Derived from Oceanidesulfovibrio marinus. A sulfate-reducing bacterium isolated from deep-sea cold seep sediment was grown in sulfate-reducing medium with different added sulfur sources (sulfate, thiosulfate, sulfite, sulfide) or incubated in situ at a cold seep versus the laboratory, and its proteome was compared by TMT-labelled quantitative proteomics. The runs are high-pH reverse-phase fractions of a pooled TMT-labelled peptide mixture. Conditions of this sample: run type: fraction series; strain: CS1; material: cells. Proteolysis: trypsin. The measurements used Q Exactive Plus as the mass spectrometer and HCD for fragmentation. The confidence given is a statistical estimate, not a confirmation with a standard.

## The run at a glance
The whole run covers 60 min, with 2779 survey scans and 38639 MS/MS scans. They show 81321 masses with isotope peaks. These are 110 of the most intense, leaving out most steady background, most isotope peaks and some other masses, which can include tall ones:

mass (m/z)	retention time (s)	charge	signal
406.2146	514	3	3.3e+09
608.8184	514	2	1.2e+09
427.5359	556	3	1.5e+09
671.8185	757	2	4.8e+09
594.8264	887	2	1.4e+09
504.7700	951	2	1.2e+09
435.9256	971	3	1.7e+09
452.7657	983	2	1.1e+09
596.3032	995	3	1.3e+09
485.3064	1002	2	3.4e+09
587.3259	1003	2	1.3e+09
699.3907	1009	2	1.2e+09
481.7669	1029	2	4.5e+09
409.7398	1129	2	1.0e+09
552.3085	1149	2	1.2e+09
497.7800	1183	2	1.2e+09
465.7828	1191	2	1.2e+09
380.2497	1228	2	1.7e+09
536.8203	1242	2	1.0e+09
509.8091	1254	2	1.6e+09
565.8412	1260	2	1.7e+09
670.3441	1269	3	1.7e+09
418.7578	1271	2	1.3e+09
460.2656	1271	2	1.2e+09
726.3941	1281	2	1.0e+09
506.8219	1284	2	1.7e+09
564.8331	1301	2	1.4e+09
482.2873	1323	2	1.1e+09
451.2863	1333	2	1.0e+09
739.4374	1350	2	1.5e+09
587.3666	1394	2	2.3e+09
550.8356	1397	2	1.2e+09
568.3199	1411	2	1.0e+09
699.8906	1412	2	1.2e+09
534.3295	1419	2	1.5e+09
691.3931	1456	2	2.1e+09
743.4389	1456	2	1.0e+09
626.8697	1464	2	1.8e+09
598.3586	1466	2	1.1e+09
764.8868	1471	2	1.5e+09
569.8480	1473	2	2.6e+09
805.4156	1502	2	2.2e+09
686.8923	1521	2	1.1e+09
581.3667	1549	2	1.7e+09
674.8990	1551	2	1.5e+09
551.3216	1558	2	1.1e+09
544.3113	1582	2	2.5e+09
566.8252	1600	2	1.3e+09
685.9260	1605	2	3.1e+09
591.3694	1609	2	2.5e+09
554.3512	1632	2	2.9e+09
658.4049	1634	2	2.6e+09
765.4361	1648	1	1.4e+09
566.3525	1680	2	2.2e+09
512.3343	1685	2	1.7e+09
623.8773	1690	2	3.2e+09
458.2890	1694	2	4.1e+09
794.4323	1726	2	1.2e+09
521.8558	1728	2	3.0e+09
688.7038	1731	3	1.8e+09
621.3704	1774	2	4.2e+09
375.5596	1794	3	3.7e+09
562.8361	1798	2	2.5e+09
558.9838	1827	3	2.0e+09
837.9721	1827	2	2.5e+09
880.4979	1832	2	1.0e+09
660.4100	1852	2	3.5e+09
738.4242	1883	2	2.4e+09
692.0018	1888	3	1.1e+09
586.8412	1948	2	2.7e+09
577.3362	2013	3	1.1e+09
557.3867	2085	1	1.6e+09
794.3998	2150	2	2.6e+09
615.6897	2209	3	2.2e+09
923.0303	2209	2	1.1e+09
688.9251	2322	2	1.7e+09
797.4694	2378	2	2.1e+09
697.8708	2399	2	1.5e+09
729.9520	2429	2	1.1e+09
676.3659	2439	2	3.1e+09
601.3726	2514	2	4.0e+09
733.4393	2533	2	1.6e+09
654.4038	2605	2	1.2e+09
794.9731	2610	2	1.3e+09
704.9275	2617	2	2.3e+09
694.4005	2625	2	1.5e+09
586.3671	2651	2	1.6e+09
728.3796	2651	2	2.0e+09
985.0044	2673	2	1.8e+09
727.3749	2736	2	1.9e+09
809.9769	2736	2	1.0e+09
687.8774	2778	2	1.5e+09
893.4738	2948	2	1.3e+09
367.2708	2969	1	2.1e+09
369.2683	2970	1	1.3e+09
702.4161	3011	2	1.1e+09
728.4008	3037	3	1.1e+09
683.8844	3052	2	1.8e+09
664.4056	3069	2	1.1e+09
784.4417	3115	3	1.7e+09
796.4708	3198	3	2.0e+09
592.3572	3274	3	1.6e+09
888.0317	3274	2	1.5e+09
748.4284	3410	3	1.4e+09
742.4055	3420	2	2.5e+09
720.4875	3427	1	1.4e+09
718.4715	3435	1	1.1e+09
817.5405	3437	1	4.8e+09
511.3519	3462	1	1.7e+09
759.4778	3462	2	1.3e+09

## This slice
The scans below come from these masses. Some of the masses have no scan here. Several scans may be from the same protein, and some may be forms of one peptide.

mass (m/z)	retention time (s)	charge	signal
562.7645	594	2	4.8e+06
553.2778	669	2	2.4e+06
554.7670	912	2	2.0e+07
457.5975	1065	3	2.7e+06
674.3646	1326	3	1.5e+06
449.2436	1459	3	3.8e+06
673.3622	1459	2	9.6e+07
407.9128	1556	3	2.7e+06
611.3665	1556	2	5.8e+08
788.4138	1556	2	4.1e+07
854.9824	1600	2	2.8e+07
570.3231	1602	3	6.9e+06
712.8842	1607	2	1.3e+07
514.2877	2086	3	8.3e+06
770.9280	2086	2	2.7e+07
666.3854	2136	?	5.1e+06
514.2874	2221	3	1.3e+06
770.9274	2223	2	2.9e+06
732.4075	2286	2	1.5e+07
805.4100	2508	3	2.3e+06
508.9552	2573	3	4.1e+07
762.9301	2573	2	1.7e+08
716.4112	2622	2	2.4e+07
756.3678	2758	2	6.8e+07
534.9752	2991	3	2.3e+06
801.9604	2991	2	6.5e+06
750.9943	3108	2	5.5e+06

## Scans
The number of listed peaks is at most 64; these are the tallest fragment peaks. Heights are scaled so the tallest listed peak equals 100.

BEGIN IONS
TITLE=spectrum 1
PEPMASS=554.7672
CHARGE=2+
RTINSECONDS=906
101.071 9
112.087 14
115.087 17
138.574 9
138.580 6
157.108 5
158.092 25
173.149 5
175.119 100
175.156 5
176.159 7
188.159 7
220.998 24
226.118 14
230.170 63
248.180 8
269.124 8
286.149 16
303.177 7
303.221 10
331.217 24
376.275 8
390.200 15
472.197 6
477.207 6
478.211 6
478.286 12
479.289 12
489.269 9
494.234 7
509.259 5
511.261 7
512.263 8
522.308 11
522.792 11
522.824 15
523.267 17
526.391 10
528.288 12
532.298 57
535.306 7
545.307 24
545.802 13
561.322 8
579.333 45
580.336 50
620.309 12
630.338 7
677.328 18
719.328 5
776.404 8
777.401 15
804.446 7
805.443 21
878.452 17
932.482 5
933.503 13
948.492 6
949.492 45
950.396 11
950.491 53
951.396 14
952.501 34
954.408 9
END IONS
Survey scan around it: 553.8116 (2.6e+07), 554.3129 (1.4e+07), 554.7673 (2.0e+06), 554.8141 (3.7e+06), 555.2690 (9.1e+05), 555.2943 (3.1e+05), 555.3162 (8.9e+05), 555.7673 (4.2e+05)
Potential peptides:
  (+229.16)-C(+57.02)VMGPC(+57.02)R - strong, 95%
Source protein: Carbon monoxide dehydrogenase (cooS, A0ABX6NDV2)
Peak identities: 112.087: R-NH3 immonium, 157.108: y1-H2O+, 158.092: y1-NH3+, 175.119: y1+, 230.170: cleaved tag, 390.200: b1+, 472.197: y4-NH3+, 489.269: b2+, 620.309: b3+, 677.328: b4+, 719.328: y6+

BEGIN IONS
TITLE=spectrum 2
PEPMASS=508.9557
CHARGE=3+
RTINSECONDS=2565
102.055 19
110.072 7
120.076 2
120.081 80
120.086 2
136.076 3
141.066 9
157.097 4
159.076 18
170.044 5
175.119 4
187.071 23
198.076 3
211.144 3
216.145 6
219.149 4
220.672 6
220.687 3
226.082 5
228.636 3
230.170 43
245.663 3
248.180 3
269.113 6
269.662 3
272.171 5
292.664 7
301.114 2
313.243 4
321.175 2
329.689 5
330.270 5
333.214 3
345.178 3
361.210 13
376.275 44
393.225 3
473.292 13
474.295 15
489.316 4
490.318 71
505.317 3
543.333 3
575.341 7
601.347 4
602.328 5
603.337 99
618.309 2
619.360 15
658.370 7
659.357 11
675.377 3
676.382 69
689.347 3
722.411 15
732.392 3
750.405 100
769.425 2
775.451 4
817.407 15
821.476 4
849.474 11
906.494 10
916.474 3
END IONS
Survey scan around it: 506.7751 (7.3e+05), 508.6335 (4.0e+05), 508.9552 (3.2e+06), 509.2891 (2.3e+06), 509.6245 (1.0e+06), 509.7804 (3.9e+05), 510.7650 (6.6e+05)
Potential peptides:
  (+229.16)-MLEFVGENK(+229.16) - very strong, 99%
Source protein: Anti-sigma factor antagonist (DQK91_04905, A0A6P1ZNU3)
Peak identities: 102.055: E immonium, 120.081: F immonium, 157.097: internal-VG, 159.076: internal-GE-CO, 187.071: internal-GE, 230.170: cleaved tag, 245.663: y2++, 301.114: internal-GEN, 329.689: y4-H2O++, 333.214: a1+, 361.210: b1+, 376.275: y1+, 473.292: y2-NH3+, 474.295: b2+, 490.318: y2+, 575.341: a3+, 601.347: y3-H2O+, 602.328: y3-NH3+, 603.337: b3+, 619.360: y3+, 658.370: y4-H2O+, 659.357: y4-NH3+, 676.382: y4+, 722.411: a4+, 732.392: b4-H2O+, 750.405: b4+, 775.451: y5+, 821.476: a5+, 849.474: b5+, 906.494: b6+

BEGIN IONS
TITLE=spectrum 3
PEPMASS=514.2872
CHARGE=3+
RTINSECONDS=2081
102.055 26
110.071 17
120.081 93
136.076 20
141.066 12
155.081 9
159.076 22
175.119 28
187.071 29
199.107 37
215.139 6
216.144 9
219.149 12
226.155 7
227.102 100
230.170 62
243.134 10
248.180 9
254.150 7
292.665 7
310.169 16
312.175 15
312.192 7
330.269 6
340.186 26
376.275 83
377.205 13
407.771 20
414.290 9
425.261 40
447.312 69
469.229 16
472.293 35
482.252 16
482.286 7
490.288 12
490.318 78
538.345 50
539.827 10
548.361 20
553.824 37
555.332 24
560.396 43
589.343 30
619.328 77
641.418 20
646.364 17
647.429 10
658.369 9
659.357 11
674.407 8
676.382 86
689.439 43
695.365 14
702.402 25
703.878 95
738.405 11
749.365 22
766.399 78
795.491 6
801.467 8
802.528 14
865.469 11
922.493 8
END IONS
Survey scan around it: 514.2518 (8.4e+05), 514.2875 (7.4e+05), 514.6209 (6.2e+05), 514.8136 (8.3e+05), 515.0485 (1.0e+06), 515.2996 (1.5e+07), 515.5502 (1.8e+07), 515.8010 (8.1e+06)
Relative to scan 2, the neutral mass is about 15.99 Da heavier. The peaks in common include scan 2's y1+, y2+ and y4+. Moved by the same mass: scan 2's b1+ to 377.205, b2+ to 490.288, b3+ to 619.328, b4+ to 766.399, b5+ to 865.469.
Potential peptides:
  (+229.16)-M(+15.99)LEFVGENK(+229.16) - very strong, 99%
Source protein: Anti-sigma factor antagonist (DQK91_04905, A0A6P1ZNU3)
Peak identities: 102.055: E immonium, 120.081: F immonium, 230.170: cleaved tag, 376.275: y1+, 377.205: b1+, 490.288: b2+, 490.318: y2+, 555.332: b3-CH4SO+, 619.328: b3+, 658.369: y4-H2O+, 659.357: y4-NH3+, 676.382: y4+, 702.402: b4-CH4SO+, 738.405: a4+, 766.399: b4+, 801.467: b5-CH4SO+, 865.469: b5+, 922.493: b6+

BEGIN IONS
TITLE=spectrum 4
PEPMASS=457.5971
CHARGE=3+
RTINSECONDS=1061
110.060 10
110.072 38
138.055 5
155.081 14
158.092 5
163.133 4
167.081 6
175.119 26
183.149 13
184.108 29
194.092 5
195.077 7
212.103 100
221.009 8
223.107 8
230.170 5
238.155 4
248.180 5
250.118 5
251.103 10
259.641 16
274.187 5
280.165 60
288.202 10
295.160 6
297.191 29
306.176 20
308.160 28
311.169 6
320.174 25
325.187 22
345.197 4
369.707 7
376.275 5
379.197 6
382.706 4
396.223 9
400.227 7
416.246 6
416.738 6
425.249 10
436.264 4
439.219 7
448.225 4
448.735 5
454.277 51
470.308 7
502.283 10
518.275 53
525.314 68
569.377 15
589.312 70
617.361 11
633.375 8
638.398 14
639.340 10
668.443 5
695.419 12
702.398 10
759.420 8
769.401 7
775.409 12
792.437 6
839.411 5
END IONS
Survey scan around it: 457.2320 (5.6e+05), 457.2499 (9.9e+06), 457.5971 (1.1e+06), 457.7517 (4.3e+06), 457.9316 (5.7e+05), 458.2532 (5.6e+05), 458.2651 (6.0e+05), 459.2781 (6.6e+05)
Potential peptides:
  (+229.16)-QGSHVVLM(+15.99)VR - strong, 90%
Source protein: Anti-sigma factor antagonist (DQK91_04905, A0A6P1ZNU3)
Peak identities: 110.072: H immonium, 158.092: y1-NH3+, 175.119: y1+, 230.170: cleaved tag, 274.187: y2+, 311.169: b4-H2O++, 320.174: b4++, 369.707: b5++, 436.264: precursor-CH4SO+++, 470.308: y4-CH4SO+, 502.283: b3+, 569.377: y5-CH4SO+, 633.375: y5+, 639.340: b4+, 668.443: y6-CH4SO+

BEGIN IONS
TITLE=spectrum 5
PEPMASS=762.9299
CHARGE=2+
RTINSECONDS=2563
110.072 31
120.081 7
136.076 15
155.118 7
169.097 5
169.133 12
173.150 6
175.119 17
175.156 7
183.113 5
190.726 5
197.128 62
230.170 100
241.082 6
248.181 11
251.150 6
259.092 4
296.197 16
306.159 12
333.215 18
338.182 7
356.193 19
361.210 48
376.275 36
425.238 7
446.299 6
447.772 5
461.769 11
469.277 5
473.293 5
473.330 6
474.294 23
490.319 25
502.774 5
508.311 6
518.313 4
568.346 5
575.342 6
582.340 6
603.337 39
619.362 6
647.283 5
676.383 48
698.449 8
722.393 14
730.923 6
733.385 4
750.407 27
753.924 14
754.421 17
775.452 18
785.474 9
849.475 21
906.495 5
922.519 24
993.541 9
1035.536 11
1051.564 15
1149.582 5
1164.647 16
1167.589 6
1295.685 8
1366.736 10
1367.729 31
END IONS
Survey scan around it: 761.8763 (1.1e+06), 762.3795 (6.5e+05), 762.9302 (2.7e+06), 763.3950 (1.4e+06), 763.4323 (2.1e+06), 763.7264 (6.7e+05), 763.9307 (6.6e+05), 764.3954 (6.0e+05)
The same neutral mass as scan 2, in a different charge state and at about the same time. The peaks in common include scan 2's b4+, b5+, b6+, y1+, y2+, y3+, y4+ and y5+.
Potential peptides:
  (+229.16)-MLEFVGENK(+229.16) - very strong, 99%
Source protein: Anti-sigma factor antagonist (DQK91_04905, A0A6P1ZNU3)
Peak identities: 120.081: F immonium, 230.170: cleaved tag, 333.215: a1+, 361.210: b1+, 376.275: y1+, 446.299: a2+, 461.769: y6++, 473.293: y2-NH3+, 474.294: b2+, 490.319: y2+, 575.342: a3+, 603.337: b3+, 619.362: y3+, 676.383: y4+, 750.407: b4+, 753.924: precursor-H2O++, 754.421: precursor-NH3++, 775.452: y5+, 849.475: b5+, 906.495: b6+, 922.519: y6+, 1035.536: b7+, 1051.564: y7+, 1149.582: b8+, 1164.647: y8+

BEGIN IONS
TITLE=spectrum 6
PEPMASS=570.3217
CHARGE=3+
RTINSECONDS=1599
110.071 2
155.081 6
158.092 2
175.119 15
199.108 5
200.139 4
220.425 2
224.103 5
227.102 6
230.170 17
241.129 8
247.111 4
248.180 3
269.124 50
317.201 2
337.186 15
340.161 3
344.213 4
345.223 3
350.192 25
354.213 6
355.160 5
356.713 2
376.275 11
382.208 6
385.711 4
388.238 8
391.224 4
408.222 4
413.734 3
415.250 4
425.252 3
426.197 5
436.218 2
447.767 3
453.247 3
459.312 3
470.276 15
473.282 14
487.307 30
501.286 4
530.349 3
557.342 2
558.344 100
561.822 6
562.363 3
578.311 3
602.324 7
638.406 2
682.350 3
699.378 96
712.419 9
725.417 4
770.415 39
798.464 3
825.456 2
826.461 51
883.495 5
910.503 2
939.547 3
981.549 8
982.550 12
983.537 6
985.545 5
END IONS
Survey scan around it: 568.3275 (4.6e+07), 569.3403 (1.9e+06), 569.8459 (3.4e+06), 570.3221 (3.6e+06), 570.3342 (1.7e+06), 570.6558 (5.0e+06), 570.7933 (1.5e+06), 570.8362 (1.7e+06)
Potential peptides:
  (+229.16)-SAVAPGNIAPEQAVR - very strong, 99%
Source protein: Phosphoenolpyruvate synthase (E8L03_10395, A0ABX6NGQ3)
Peak identities: 155.081: internal-PG, 158.092: y1-NH3+, 175.119: y1+, 199.108: internal-PE-CO, 227.102: internal-PE, 230.170: cleaved tag, 269.124: internal-PGN, 317.201: b1+, 340.161: internal-APGN, 345.223: y3+, 350.192: y6++, 355.160: internal-PEQ, 382.208: internal-PGNI, 385.711: y7++, 388.238: b2+, 408.222: y12+++, 426.197: internal-APEQ, 453.247: internal-PGNIA, 459.312: a3+, 473.282: y4+, 487.307: b3+, 530.349: a4+, 558.344: b4+, 602.324: y5+, 682.350: y6-NH3+, 699.378: y6+, 712.419: b6+, 770.415: y7+, 798.464: a7+, 826.461: b7+, 883.495: y8+, 939.547: b8+

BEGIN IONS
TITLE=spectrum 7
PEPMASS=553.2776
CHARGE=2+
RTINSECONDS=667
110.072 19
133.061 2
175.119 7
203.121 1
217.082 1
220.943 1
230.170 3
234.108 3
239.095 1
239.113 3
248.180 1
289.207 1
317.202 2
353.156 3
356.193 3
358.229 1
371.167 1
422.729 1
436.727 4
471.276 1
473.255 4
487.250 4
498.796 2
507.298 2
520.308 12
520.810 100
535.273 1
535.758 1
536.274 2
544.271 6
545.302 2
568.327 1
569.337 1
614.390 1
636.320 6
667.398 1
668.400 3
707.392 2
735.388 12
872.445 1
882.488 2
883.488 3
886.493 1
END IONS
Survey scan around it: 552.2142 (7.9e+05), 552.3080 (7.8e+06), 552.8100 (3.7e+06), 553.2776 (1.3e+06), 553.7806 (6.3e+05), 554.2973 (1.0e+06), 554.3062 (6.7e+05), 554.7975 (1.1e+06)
Potential peptides:
  (+229.16)-QDYVHTN - very strong, 99%
Source protein: Carbon monoxide dehydrogenase (cooS, A0ABX6NDV2)
Peak identities: 110.072: H immonium, 133.061: y1+, 217.082: y2-NH3+, 230.170: cleaved tag, 234.108: y2+, 353.156: y3-H2O+, 358.229: b1+, 371.167: y3+, 436.727: b5++, 473.255: b2+, 487.250: b6++, 544.271: precursor-H2O++, 636.320: b3+, 707.392: a4+, 735.388: b4+, 872.445: b5+

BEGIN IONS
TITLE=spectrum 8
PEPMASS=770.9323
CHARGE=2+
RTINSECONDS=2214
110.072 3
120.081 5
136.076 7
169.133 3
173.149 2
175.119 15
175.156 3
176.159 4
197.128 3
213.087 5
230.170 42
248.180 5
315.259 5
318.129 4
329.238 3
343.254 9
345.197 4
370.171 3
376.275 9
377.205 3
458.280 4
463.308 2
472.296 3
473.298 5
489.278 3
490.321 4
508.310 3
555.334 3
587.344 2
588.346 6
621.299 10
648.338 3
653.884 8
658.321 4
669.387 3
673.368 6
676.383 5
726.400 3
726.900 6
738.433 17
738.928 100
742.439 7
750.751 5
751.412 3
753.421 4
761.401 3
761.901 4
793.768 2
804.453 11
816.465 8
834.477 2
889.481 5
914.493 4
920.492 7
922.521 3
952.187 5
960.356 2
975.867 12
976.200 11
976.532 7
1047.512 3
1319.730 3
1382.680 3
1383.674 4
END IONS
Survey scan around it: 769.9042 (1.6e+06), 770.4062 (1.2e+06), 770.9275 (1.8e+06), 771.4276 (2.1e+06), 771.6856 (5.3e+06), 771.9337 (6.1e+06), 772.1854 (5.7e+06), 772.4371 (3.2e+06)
Same neutral mass as scan 3, in a different charge state, but 2 min later. The peaks in common include scan 3's b1+, y1+, y2+ and y4+.
Potential peptides:
  (+229.16)-M(+15.99)LEFVGENK(+229.16) - strong, 90%
Source protein: Anti-sigma factor antagonist (DQK91_04905, A0A6P1ZNU3)
Peak identities: 120.081: F immonium, 230.170: cleaved tag, 376.275: y1+, 377.205: b1+, 473.298: y2-NH3+, 490.321: y2+, 555.334: b3-CH4SO+, 676.383: y4+, 738.928: precursor-CH4SO++, 922.521: y6+

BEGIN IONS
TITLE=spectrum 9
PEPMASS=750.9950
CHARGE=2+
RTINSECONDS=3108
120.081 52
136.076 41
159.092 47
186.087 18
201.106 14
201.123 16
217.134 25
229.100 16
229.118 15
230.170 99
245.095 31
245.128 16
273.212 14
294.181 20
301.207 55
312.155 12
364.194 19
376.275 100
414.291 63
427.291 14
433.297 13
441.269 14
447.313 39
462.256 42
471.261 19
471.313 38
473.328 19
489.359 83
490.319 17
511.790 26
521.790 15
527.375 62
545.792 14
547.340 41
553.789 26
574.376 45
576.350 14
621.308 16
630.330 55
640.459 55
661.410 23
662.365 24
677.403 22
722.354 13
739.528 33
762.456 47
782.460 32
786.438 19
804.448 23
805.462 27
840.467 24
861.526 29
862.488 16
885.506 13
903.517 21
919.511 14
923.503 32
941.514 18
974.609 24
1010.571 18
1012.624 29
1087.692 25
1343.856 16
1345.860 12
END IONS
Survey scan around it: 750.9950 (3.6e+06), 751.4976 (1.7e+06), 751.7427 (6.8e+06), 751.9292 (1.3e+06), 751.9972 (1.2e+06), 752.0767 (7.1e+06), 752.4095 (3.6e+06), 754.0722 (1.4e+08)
Potential peptides:
  (+229.16)-AILLVTGDLK(+229.16) - very strong, 99%
Source protein: ABC transporter ATP-binding protein (E8L03_18090, A0ABX6NJ93)
Peak identities: 230.170: cleaved tag, 273.212: a1+, 301.207: b1+, 376.275: y1+, 414.291: b2+, 427.291: internal-LLVT, 489.359: y2+, 527.375: b3+, 640.459: b4+, 661.410: y4+, 739.528: b5+, 762.456: y5+, 861.526: y6+, 974.609: y7+, 1012.624: b8+, 1087.692: y8+
Probably mixed in: (+229.16)-MITAGTVPFPM(+15.99)LSDGGGK(+229.16), 3+, precursor 751.74. Ions: 433.297: y2+, 490.319: y3+, 547.340: y4+, 662.365: y5+, 804.448: b6+, 862.488: y7+, 903.517: b7+

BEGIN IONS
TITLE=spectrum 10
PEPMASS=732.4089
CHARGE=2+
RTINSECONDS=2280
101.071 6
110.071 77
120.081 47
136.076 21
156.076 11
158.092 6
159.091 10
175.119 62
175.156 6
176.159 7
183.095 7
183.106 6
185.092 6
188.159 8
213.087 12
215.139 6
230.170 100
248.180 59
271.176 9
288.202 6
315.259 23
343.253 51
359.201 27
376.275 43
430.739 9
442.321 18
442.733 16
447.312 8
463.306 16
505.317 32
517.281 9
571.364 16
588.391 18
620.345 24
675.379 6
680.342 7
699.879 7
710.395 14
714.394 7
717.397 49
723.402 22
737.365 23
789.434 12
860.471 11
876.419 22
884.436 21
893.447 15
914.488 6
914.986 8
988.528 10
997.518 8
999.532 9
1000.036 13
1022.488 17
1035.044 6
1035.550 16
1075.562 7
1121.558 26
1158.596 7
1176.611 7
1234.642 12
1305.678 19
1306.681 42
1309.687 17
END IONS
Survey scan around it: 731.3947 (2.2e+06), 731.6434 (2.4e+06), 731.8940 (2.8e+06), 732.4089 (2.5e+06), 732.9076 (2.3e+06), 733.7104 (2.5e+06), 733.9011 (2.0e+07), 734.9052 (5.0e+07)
Potential peptides:
  (+229.16)-LVEW(+31.99)AQSTIR - strong, 90%
Source protein: Phosphoenolpyruvate synthase (E8L03_10395, A0ABX6NGQ3)
Peak identities: 101.071: Q immonium, 158.092: y1-NH3+, 159.091: W immonium, 175.119: y1+, 230.170: cleaved tag, 271.176: y2-NH3+, 288.202: y2+, 315.259: a1+, 343.253: b1+, 442.321: b2+, 571.364: b3+, 675.379: y6+, 723.402: precursor-H2O++, 789.434: b4+, 860.471: b5+, 876.419: y7-NH3+, 893.447: y7+, 988.528: b6+, 1022.488: y8+, 1075.562: b7+, 1121.558: y9+, 1158.596: b8-H2O+, 1176.611: b8+

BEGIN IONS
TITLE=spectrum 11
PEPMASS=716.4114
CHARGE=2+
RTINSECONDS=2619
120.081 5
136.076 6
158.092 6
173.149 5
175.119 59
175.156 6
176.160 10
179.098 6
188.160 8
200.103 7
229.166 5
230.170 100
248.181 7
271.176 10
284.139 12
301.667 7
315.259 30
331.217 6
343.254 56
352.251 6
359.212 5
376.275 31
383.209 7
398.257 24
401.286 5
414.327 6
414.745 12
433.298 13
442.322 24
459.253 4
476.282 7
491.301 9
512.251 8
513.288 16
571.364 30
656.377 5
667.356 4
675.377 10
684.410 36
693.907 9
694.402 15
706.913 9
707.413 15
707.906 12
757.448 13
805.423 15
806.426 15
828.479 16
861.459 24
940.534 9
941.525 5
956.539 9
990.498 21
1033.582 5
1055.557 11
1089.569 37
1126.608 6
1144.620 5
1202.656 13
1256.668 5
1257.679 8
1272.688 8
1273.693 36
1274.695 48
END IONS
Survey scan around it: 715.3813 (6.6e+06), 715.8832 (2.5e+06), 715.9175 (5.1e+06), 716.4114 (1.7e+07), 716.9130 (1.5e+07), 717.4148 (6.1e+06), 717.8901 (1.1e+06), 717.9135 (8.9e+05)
Relative to scan 10, this peptide measures about 32.00 Da lighter. The peaks in common include that scan's b1+, b2+, b3+, y1+ and y6+. Shifted by that mass: that scan's b4+ to 757.448, b5+ to 828.479, b6+ to 956.539, b8+ to 1144.620, y7+ to 861.459.
Potential peptides:
  (+229.16)-LVEWAQSTIR - very strong, 99%
Source protein: Phosphoenolpyruvate synthase (E8L03_10395, A0ABX6NGQ3)
Peak identities: 158.092: y1-NH3+, 175.119: y1+, 200.103: internal-AQ, 230.170: cleaved tag, 271.176: y2-NH3+, 315.259: a1+, 343.254: b1+, 414.327: a2+, 442.322: b2+, 459.253: y4-NH3+, 476.282: y4+, 571.364: b3+, 675.377: y6+, 757.448: b4+, 828.479: b5+, 861.459: y7+, 956.539: b6+, 990.498: y8+, 1089.569: y9+, 1126.608: b8-H2O+, 1144.620: b8+

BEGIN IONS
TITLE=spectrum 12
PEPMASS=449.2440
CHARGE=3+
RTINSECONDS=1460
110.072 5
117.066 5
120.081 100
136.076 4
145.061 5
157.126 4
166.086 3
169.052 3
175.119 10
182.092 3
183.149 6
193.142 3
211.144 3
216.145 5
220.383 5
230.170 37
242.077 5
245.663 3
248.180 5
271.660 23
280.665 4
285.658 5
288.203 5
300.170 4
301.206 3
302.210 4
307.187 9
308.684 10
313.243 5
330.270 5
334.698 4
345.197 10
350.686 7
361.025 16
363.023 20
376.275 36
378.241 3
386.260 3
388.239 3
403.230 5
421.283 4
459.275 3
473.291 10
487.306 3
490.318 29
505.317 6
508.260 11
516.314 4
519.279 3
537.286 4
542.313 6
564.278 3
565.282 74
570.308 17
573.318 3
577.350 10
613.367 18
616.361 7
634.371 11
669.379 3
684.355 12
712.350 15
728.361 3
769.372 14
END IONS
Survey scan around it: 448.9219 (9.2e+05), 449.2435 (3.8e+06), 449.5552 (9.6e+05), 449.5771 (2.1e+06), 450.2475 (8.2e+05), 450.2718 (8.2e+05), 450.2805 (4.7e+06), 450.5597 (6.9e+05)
Potential peptides:
  (+229.16)-DYGFGSNK(+229.16) - very strong, 99%
Source protein: Carbon monoxide dehydrogenase (cooS, A0ABX6NDV2)
Peak identities: 117.066: internal-GS-CO, 120.081: F immonium, 136.076: Y immonium, 145.061: internal-GS, 230.170: cleaved tag, 245.663: y2++, 280.665: y3-NH3++, 308.684: y4-H2O++, 345.197: b1+, 376.275: y1+, 473.291: y2-NH3+, 490.318: y2+, 508.260: b2+, 537.286: a3+, 565.282: b3+, 577.350: y3+, 616.361: y4-H2O+, 634.371: y4+, 684.355: a4+, 712.350: b4+, 769.372: b5+

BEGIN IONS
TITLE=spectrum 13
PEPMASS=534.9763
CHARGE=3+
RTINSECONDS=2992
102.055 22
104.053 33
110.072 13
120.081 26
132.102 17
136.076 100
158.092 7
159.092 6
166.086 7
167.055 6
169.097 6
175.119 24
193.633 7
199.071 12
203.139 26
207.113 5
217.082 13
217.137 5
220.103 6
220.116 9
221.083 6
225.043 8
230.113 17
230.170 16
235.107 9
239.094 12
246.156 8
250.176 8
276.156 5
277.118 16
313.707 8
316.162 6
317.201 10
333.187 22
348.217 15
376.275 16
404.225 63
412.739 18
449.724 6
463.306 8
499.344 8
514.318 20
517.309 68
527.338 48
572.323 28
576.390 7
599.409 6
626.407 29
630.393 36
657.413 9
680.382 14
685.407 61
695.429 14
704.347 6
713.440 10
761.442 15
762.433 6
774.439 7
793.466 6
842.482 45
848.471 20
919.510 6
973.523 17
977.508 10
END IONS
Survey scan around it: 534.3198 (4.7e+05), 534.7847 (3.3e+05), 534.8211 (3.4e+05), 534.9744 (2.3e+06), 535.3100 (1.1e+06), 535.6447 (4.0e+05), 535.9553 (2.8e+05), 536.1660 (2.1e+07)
Potential peptides:
  (+229.16)-SPIVSEMLLASAR - very strong, 99%
Source protein: Carbon monoxide dehydrogenase (cooS, A0ABX6NDV2)
Peak identities: 102.055: E immonium, 104.053: M immonium, 158.092: y1-NH3+, 175.119: y1+, 199.071: internal-SE-H2O, 217.082: internal-SE, 230.113: internal-ASA, 230.170: cleaved tag, 246.156: y2+, 316.162: y3-NH3+, 317.201: b1+, 333.187: y3+, 404.225: y4+, 499.344: a3+, 517.309: y5+, 527.338: b3+, 626.407: b4+, 630.393: y6+, 695.429: b5-H2O+, 713.440: b5+, 842.482: b6+, 973.523: b7+, 977.508: y9+

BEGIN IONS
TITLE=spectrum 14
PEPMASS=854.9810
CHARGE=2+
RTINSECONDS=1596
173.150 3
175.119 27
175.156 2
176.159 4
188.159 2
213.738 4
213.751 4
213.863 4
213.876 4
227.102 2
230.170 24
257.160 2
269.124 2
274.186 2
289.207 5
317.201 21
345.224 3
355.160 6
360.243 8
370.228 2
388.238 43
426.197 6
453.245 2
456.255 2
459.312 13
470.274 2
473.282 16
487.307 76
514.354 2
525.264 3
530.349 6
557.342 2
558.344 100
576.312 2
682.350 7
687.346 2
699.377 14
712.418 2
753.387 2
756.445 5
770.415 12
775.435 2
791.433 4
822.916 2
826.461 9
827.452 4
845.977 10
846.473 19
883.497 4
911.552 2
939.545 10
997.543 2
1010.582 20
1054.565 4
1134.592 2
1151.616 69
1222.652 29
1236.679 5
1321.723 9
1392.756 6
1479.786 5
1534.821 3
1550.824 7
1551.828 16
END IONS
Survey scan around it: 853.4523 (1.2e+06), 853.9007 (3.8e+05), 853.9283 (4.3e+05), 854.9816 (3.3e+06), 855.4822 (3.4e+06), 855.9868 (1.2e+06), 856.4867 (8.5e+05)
Same neutral mass as scan 6, in a different charge state and at about the same time. The peaks in common include that scan's b7+, b8+, y1+, y3+, y4+, y6+, y7+ and y8+.
Potential peptides:
  (+229.16)-SAVAPGNIAPEQAVR - very strong, 99%
Source protein: Phosphoenolpyruvate synthase (E8L03_10395, A0ABX6NGQ3)
Peak identities: 175.119: y1+, 227.102: internal-PE, 230.170: cleaved tag, 257.160: y2-NH3+, 269.124: internal-PGN, 274.186: y2+, 289.207: a1+, 317.201: b1+, 345.224: y3+, 355.160: internal-PEQ, 360.243: a2+, 370.228: b2-H2O+, 388.238: b2+, 426.197: internal-APEQ, 453.245: internal-PGNIA, 456.255: y4-NH3+, 459.312: a3+, 473.282: y4+, 487.307: b3+, 525.264: internal-PEQAV, 530.349: a4+, 558.344: b4+, 576.312: y11++, 682.350: y6-NH3+, 699.377: y6+, 712.418: b6+, 753.387: y7-NH3+, 770.415: y7+, 826.461: b7+, 845.977: precursor-H2O++, 846.473: precursor-NH3++, 883.497: y8+, 911.552: a8+, 939.545: b8+, 997.543: y9+, 1010.582: b9+, 1054.565: y10+, 1134.592: y11-NH3+, 1151.616: y11+, 1222.652: y12+, 1236.679: b11+, 1321.723: y13+, 1392.756: y14+

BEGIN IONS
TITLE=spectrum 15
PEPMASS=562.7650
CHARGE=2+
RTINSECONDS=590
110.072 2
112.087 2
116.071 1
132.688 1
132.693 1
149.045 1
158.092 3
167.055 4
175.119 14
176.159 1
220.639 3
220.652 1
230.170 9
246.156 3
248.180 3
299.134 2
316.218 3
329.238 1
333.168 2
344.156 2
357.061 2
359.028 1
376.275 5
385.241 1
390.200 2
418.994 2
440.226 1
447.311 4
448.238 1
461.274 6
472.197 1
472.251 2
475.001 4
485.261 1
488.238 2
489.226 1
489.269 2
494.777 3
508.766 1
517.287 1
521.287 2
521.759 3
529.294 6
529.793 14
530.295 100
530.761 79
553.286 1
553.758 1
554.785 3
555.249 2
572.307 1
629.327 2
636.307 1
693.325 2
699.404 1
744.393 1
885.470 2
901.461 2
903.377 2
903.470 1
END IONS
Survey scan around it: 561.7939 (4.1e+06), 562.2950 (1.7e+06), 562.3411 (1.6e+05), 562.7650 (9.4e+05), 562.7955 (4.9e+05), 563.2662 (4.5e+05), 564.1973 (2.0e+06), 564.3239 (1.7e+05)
Compared with scan 1, the neutral mass is about 16.00 Da heavier. Shared peaks include that scan's b1+, b2+ and y1+. Moved by the same mass: that scan's b3+ to 636.307, b4+ to 693.325.
Potential peptides:
  (+229.16)-C(+57.02)VM(+15.99)GPC(+57.02)R - strong, 90%
Source protein: Carbon monoxide dehydrogenase (cooS, A0ABX6NDV2)
Peak identities: 112.087: R-NH3 immonium, 158.092: y1-NH3+, 175.119: y1+, 230.170: cleaved tag, 390.200: b1+, 461.274: a2+, 472.197: y4-NH3+, 489.226: y4+, 489.269: b2+, 530.761: precursor-CH4SO++, 553.758: precursor-H2O++, 572.307: b3-CH4SO+, 629.327: b4-CH4SO+, 636.307: b3+, 693.325: b4+

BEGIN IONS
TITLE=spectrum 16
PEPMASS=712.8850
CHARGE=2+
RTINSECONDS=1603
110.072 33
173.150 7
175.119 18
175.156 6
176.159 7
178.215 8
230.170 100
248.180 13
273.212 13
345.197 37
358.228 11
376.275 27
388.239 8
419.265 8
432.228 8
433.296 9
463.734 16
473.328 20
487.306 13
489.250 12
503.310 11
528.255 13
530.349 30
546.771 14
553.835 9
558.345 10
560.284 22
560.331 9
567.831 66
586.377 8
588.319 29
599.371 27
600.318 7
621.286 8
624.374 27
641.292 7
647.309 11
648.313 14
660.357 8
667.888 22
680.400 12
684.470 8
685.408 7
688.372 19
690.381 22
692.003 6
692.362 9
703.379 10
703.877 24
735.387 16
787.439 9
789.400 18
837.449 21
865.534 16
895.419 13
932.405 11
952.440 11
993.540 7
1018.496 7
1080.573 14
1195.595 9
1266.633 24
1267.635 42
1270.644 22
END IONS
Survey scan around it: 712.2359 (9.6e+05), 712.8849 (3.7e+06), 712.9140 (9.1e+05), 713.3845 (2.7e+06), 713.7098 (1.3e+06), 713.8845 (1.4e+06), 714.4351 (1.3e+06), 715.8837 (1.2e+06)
Potential peptides:
  (+229.16)-DSGVFC(+57.02)GPK(+229.16) - very strong, 99%
Source protein: Phosphoenolpyruvate synthase (E8L03_10395, A0ABX6NGQ3)
Peak identities: 230.170: cleaved tag, 345.197: b1+, 376.275: y1+, 432.228: b2+, 473.328: y2+, 489.250: b3+, 530.349: y3+, 588.319: b4+, 690.381: y4+, 703.877: precursor-H2O++, 735.387: b5+, 837.449: y5+, 895.419: b6+, 952.440: b7+, 993.540: y7+, 1080.573: y8+

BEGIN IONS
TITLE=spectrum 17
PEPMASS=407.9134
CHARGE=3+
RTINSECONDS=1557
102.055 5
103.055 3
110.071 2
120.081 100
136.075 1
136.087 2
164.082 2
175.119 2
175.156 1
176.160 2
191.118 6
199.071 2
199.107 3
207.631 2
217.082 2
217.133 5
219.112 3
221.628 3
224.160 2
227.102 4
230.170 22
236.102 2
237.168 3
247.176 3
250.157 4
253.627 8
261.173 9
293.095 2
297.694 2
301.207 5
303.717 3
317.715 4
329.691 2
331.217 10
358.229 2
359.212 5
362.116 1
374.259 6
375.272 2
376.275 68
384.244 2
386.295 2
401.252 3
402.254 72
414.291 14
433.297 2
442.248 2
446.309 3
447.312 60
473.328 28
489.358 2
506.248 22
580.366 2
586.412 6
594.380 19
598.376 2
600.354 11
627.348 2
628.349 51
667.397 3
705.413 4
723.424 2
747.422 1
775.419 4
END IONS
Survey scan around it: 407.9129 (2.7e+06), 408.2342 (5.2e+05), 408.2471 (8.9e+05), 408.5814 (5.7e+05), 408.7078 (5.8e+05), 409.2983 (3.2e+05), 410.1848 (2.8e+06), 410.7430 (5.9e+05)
Potential peptides:
  (+229.16)-TAPEFAK(+229.16) - very strong, 99%
Source protein: Anti-sigma factor antagonist (DQK91_04905, A0A6P1ZNU3)
Peak identities: 102.055: E immonium, 120.081: F immonium, 191.118: internal-FA-CO, 199.107: internal-PE-CO, 219.112: internal-FA, 224.160: y2++, 227.102: internal-PE, 230.170: cleaved tag, 297.694: y3++, 331.217: b1+, 374.259: a2+, 376.275: y1+, 384.244: b2-H2O+, 402.254: b2+, 447.312: y2+, 594.380: y3+, 600.354: a4+, 628.349: b4+, 705.413: y4-H2O+, 723.424: y4+, 747.422: a5+, 775.419: b5+

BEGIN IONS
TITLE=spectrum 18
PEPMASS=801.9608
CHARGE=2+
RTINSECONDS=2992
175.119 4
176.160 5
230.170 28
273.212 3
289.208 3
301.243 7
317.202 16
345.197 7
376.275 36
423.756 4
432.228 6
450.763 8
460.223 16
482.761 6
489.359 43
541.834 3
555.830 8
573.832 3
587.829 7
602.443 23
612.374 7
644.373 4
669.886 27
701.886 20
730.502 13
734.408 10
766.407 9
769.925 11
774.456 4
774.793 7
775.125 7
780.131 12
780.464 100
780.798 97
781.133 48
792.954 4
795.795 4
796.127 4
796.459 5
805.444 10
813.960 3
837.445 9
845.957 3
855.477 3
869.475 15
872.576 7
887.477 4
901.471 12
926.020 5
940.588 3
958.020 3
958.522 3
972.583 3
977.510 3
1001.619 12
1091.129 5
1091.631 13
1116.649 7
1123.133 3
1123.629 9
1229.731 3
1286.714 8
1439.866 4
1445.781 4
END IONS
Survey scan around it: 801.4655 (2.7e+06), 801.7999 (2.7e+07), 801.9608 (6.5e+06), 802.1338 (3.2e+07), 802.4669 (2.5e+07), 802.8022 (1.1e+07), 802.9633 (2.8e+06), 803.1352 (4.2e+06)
Potential peptides: unassigned

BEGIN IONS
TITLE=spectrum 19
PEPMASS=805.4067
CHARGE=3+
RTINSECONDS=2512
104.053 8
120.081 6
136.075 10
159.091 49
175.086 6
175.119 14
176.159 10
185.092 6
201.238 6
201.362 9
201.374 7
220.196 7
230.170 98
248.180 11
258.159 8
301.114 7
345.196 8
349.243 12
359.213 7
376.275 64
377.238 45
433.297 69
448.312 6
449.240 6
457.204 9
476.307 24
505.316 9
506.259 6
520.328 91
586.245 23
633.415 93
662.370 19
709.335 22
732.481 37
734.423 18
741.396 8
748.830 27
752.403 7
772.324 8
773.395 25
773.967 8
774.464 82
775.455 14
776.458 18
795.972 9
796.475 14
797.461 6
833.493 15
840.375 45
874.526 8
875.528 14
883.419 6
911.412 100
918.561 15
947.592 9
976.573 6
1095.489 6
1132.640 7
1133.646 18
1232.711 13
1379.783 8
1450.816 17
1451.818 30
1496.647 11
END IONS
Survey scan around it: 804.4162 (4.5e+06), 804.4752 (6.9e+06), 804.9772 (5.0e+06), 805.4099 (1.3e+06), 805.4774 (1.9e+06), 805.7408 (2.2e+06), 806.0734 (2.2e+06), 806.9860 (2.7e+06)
Potential peptides:
  (+229.16)-DGGSYMAPSTGNEWVLSGK(+229.16) - very strong, 99%
Source protein: Phosphoenolpyruvate synthase (E8L03_10395, A0ABX6NGQ3)
Peak identities: 104.053: M immonium, 136.075: Y immonium, 159.091: W immonium, 185.092: internal-PS, 230.170: cleaved tag, 301.114: internal-GNE, 345.196: b1+, 376.275: y1+, 433.297: y2+, 457.204: internal-PSTGN, 520.328: y3+, 586.245: internal-PSTGNE, 633.415: y4+, 709.335: b5+, 732.481: y5+, 752.403: y12++, 840.375: b6+, 883.419: a7+, 911.412: b7+, 918.561: y6+, 1095.489: b9+, 1496.647: b13+

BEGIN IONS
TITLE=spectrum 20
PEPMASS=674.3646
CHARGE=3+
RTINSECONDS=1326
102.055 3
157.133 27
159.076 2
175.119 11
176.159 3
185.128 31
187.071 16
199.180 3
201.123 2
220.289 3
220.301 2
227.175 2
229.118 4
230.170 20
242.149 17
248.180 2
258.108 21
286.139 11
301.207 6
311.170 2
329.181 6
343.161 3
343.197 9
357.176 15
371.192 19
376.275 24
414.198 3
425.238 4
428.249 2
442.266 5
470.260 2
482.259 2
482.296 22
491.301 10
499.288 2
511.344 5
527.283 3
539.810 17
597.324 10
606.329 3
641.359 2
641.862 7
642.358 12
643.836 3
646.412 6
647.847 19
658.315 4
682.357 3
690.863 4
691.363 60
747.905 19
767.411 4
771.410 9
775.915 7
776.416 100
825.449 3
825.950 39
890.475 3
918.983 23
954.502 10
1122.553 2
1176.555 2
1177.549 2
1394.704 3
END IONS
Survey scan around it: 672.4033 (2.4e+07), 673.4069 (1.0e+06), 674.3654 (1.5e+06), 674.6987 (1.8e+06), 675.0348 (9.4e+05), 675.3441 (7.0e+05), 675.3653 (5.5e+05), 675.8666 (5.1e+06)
Potential peptides:
  IAGEVGLSTDDK(+229.16)DDK(+229.16) - very strong, 99%
Source protein: Carbon monoxide dehydrogenase (cooS, A0ABX6NDV2)
Peak identities: 102.055: E immonium, 157.133: a2+, 159.076: internal-GE-CO, 185.128: b2+, 187.071: internal-GE, 201.123: internal-LS, 229.118: internal-EV, 230.170: cleaved tag, 242.149: b3+, 258.108: internal-AGE, 286.139: internal-GEV, 343.161: internal-GEVG, 343.197: a4+, 357.176: internal-AGEV, 371.192: b4+, 376.275: y1+, 442.266: a5+, 470.260: b5+, 482.296: y4++, 491.301: y2+, 499.288: a6+, 527.283: b6+, 539.810: y5++, 597.324: y6++, 606.329: y3+, 647.847: y7++, 682.357: y8-H2O++, 691.363: y8++, 747.905: y9++, 767.411: y10-H2O++, 776.416: y10++, 825.950: y11++, 890.475: y12++, 918.983: y13++, 954.502: y14++

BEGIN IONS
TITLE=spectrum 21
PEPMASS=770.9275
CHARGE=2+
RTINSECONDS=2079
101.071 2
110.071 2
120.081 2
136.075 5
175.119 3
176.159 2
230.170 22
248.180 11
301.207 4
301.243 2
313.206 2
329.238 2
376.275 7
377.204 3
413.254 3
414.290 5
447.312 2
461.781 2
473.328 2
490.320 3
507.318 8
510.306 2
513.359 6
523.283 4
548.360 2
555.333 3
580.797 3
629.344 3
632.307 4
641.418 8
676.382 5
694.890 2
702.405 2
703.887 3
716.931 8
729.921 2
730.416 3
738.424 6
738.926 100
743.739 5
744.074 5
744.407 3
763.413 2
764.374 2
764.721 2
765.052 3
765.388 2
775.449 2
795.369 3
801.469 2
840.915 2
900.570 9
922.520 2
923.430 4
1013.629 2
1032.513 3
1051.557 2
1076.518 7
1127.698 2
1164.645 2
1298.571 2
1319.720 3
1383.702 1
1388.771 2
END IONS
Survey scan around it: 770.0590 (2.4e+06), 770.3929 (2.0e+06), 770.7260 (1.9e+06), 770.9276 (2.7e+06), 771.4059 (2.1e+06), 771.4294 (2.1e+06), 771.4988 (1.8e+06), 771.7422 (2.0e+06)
The same neutral mass as scan 3, in a different charge state and at about the same time. The peaks in common include that scan's b1+, y1+, y2+ and y4+.
Potential peptides:
  (+229.16)-M(+15.99)LEFVGENK(+229.16) - strong, 90%
Source protein: Anti-sigma factor antagonist (DQK91_04905, A0A6P1ZNU3)
Peak identities: 120.081: F immonium, 230.170: cleaved tag, 376.275: y1+, 377.204: b1+, 490.320: y2+, 555.333: b3-CH4SO+, 676.382: y4+, 702.405: b4-CH4SO+, 738.926: precursor-CH4SO++, 775.449: y5+, 801.469: b5-CH4SO+, 922.520: y6+, 1051.557: y7+, 1164.645: y8+

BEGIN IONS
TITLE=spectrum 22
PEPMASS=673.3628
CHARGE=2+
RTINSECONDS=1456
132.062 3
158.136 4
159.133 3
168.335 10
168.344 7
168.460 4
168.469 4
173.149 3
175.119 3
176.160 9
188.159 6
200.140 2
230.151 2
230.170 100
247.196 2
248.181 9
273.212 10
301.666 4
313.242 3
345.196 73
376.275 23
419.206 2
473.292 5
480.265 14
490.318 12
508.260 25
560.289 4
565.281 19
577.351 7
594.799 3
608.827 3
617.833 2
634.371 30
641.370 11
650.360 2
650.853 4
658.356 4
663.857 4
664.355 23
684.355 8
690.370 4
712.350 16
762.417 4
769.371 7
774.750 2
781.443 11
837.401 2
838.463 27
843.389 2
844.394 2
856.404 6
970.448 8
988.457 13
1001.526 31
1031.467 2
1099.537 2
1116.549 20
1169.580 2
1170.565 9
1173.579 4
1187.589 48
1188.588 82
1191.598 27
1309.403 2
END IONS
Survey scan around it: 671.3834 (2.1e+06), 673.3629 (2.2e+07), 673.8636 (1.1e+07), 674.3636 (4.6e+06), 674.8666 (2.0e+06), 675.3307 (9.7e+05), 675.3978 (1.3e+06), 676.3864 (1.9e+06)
The same neutral mass as scan 12, at another charge and at about the same time. Shared peaks include scan 12's b2+, b3+, b4+, b5+, y1+, y2+, y3+ and y4+.
Potential peptides:
  (+229.16)-DYGFGSNK(+229.16) - very strong, 99%
Source protein: Carbon monoxide dehydrogenase (cooS, A0ABX6NDV2)
Peak identities: 230.170: cleaved tag, 345.196: b1+, 376.275: y1+, 473.292: y2-NH3+, 480.265: a2+, 490.318: y2+, 508.260: b2+, 565.281: b3+, 577.351: y3+, 634.371: y4+, 664.355: precursor-H2O++, 684.355: a4+, 712.350: b4+, 769.371: b5+, 781.443: y5+, 838.463: y6+, 856.404: b6+, 970.448: b7+, 1001.526: y7+

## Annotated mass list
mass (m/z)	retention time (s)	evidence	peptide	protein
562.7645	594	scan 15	(+229.16)-C(+57.02)VM(+15.99)GPC(+57.02)R	cooS
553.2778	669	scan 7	(+229.16)-QDYVHTN	cooS
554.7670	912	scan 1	(+229.16)-C(+57.02)VMGPC(+57.02)R	cooS
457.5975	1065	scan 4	(+229.16)-QGSHVVLM(+15.99)VR	Anti-sigma factor antagonist (A0A6P1ZNU3)
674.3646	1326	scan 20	IAGEVGLSTDDK(+229.16)DDK(+229.16)	cooS
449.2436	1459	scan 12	(+229.16)-DYGFGSNK(+229.16)	cooS
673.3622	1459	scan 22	(+229.16)-DYGFGSNK(+229.16)	cooS
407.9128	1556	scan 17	(+229.16)-TAPEFAK(+229.16)	Anti-sigma factor antagonist (A0A6P1ZNU3)
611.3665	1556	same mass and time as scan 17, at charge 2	(+229.16)-TAPEFAK(+229.16)	Anti-sigma factor antagonist (A0A6P1ZNU3)
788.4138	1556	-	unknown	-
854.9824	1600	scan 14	(+229.16)-SAVAPGNIAPEQAVR	Phosphoenolpyruvate synthase (A0ABX6NGQ3)
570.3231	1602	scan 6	(+229.16)-SAVAPGNIAPEQAVR	Phosphoenolpyruvate synthase (A0ABX6NGQ3)
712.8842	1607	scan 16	(+229.16)-DSGVFC(+57.02)GPK(+229.16)	Phosphoenolpyruvate synthase (A0ABX6NGQ3)
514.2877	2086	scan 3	(+229.16)-M(+15.99)LEFVGENK(+229.16)	Anti-sigma factor antagonist (A0A6P1ZNU3)
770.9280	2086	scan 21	(+229.16)-M(+15.99)LEFVGENK(+229.16)	Anti-sigma factor antagonist (A0A6P1ZNU3)
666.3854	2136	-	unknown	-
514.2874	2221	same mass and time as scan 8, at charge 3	(+229.16)-M(+15.99)LEFVGENK(+229.16)	Anti-sigma factor antagonist (A0A6P1ZNU3)
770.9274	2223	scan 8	(+229.16)-M(+15.99)LEFVGENK(+229.16)	Anti-sigma factor antagonist (A0A6P1ZNU3)
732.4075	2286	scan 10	(+229.16)-LVEW(+31.99)AQSTIR	Phosphoenolpyruvate synthase (A0ABX6NGQ3)
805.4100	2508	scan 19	(+229.16)-DGGSYMAPSTGNEWVLSGK(+229.16)	Phosphoenolpyruvate synthase (A0ABX6NGQ3)
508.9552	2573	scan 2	(+229.16)-MLEFVGENK(+229.16)	Anti-sigma factor antagonist (A0A6P1ZNU3)
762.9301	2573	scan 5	(+229.16)-MLEFVGENK(+229.16)	Anti-sigma factor antagonist (A0A6P1ZNU3)
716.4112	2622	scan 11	(+229.16)-LVEWAQSTIR	Phosphoenolpyruvate synthase (A0ABX6NGQ3)
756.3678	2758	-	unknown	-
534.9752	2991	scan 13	(+229.16)-SPIVSEMLLASAR	cooS
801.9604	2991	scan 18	unknown	-
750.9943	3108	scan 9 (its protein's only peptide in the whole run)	(+229.16)-AILLVTGDLK(+229.16)	ABC transporter ATP-binding protein (A0ABX6NJ93) (rests on one peptide)

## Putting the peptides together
- Scans 1, 7, 12, 13, 15, 20 and 22: 5 peptides of Carbon monoxide dehydrogenase (cooS, A0ABX6NDV2). These scans cover residues 55-61, 130-144, 157-164, 267-279 and 455-461 of its 628 residues.
- Scans 2, 3, 4, 5, 8, 17 and 21: 3 peptides of Anti-sigma factor antagonist (DQK91_04905, A0A6P1ZNU3). These scans cover residues 1-19 and 26-32 of its 111 residues.
- Scans 6, 10, 11, 14, 16 and 19: 4 peptides of Phosphoenolpyruvate synthase (E8L03_10395, A0ABX6NGQ3). These scans cover residues 358-372, 460-469, 688-696 and 958-976 of its 1060 residues.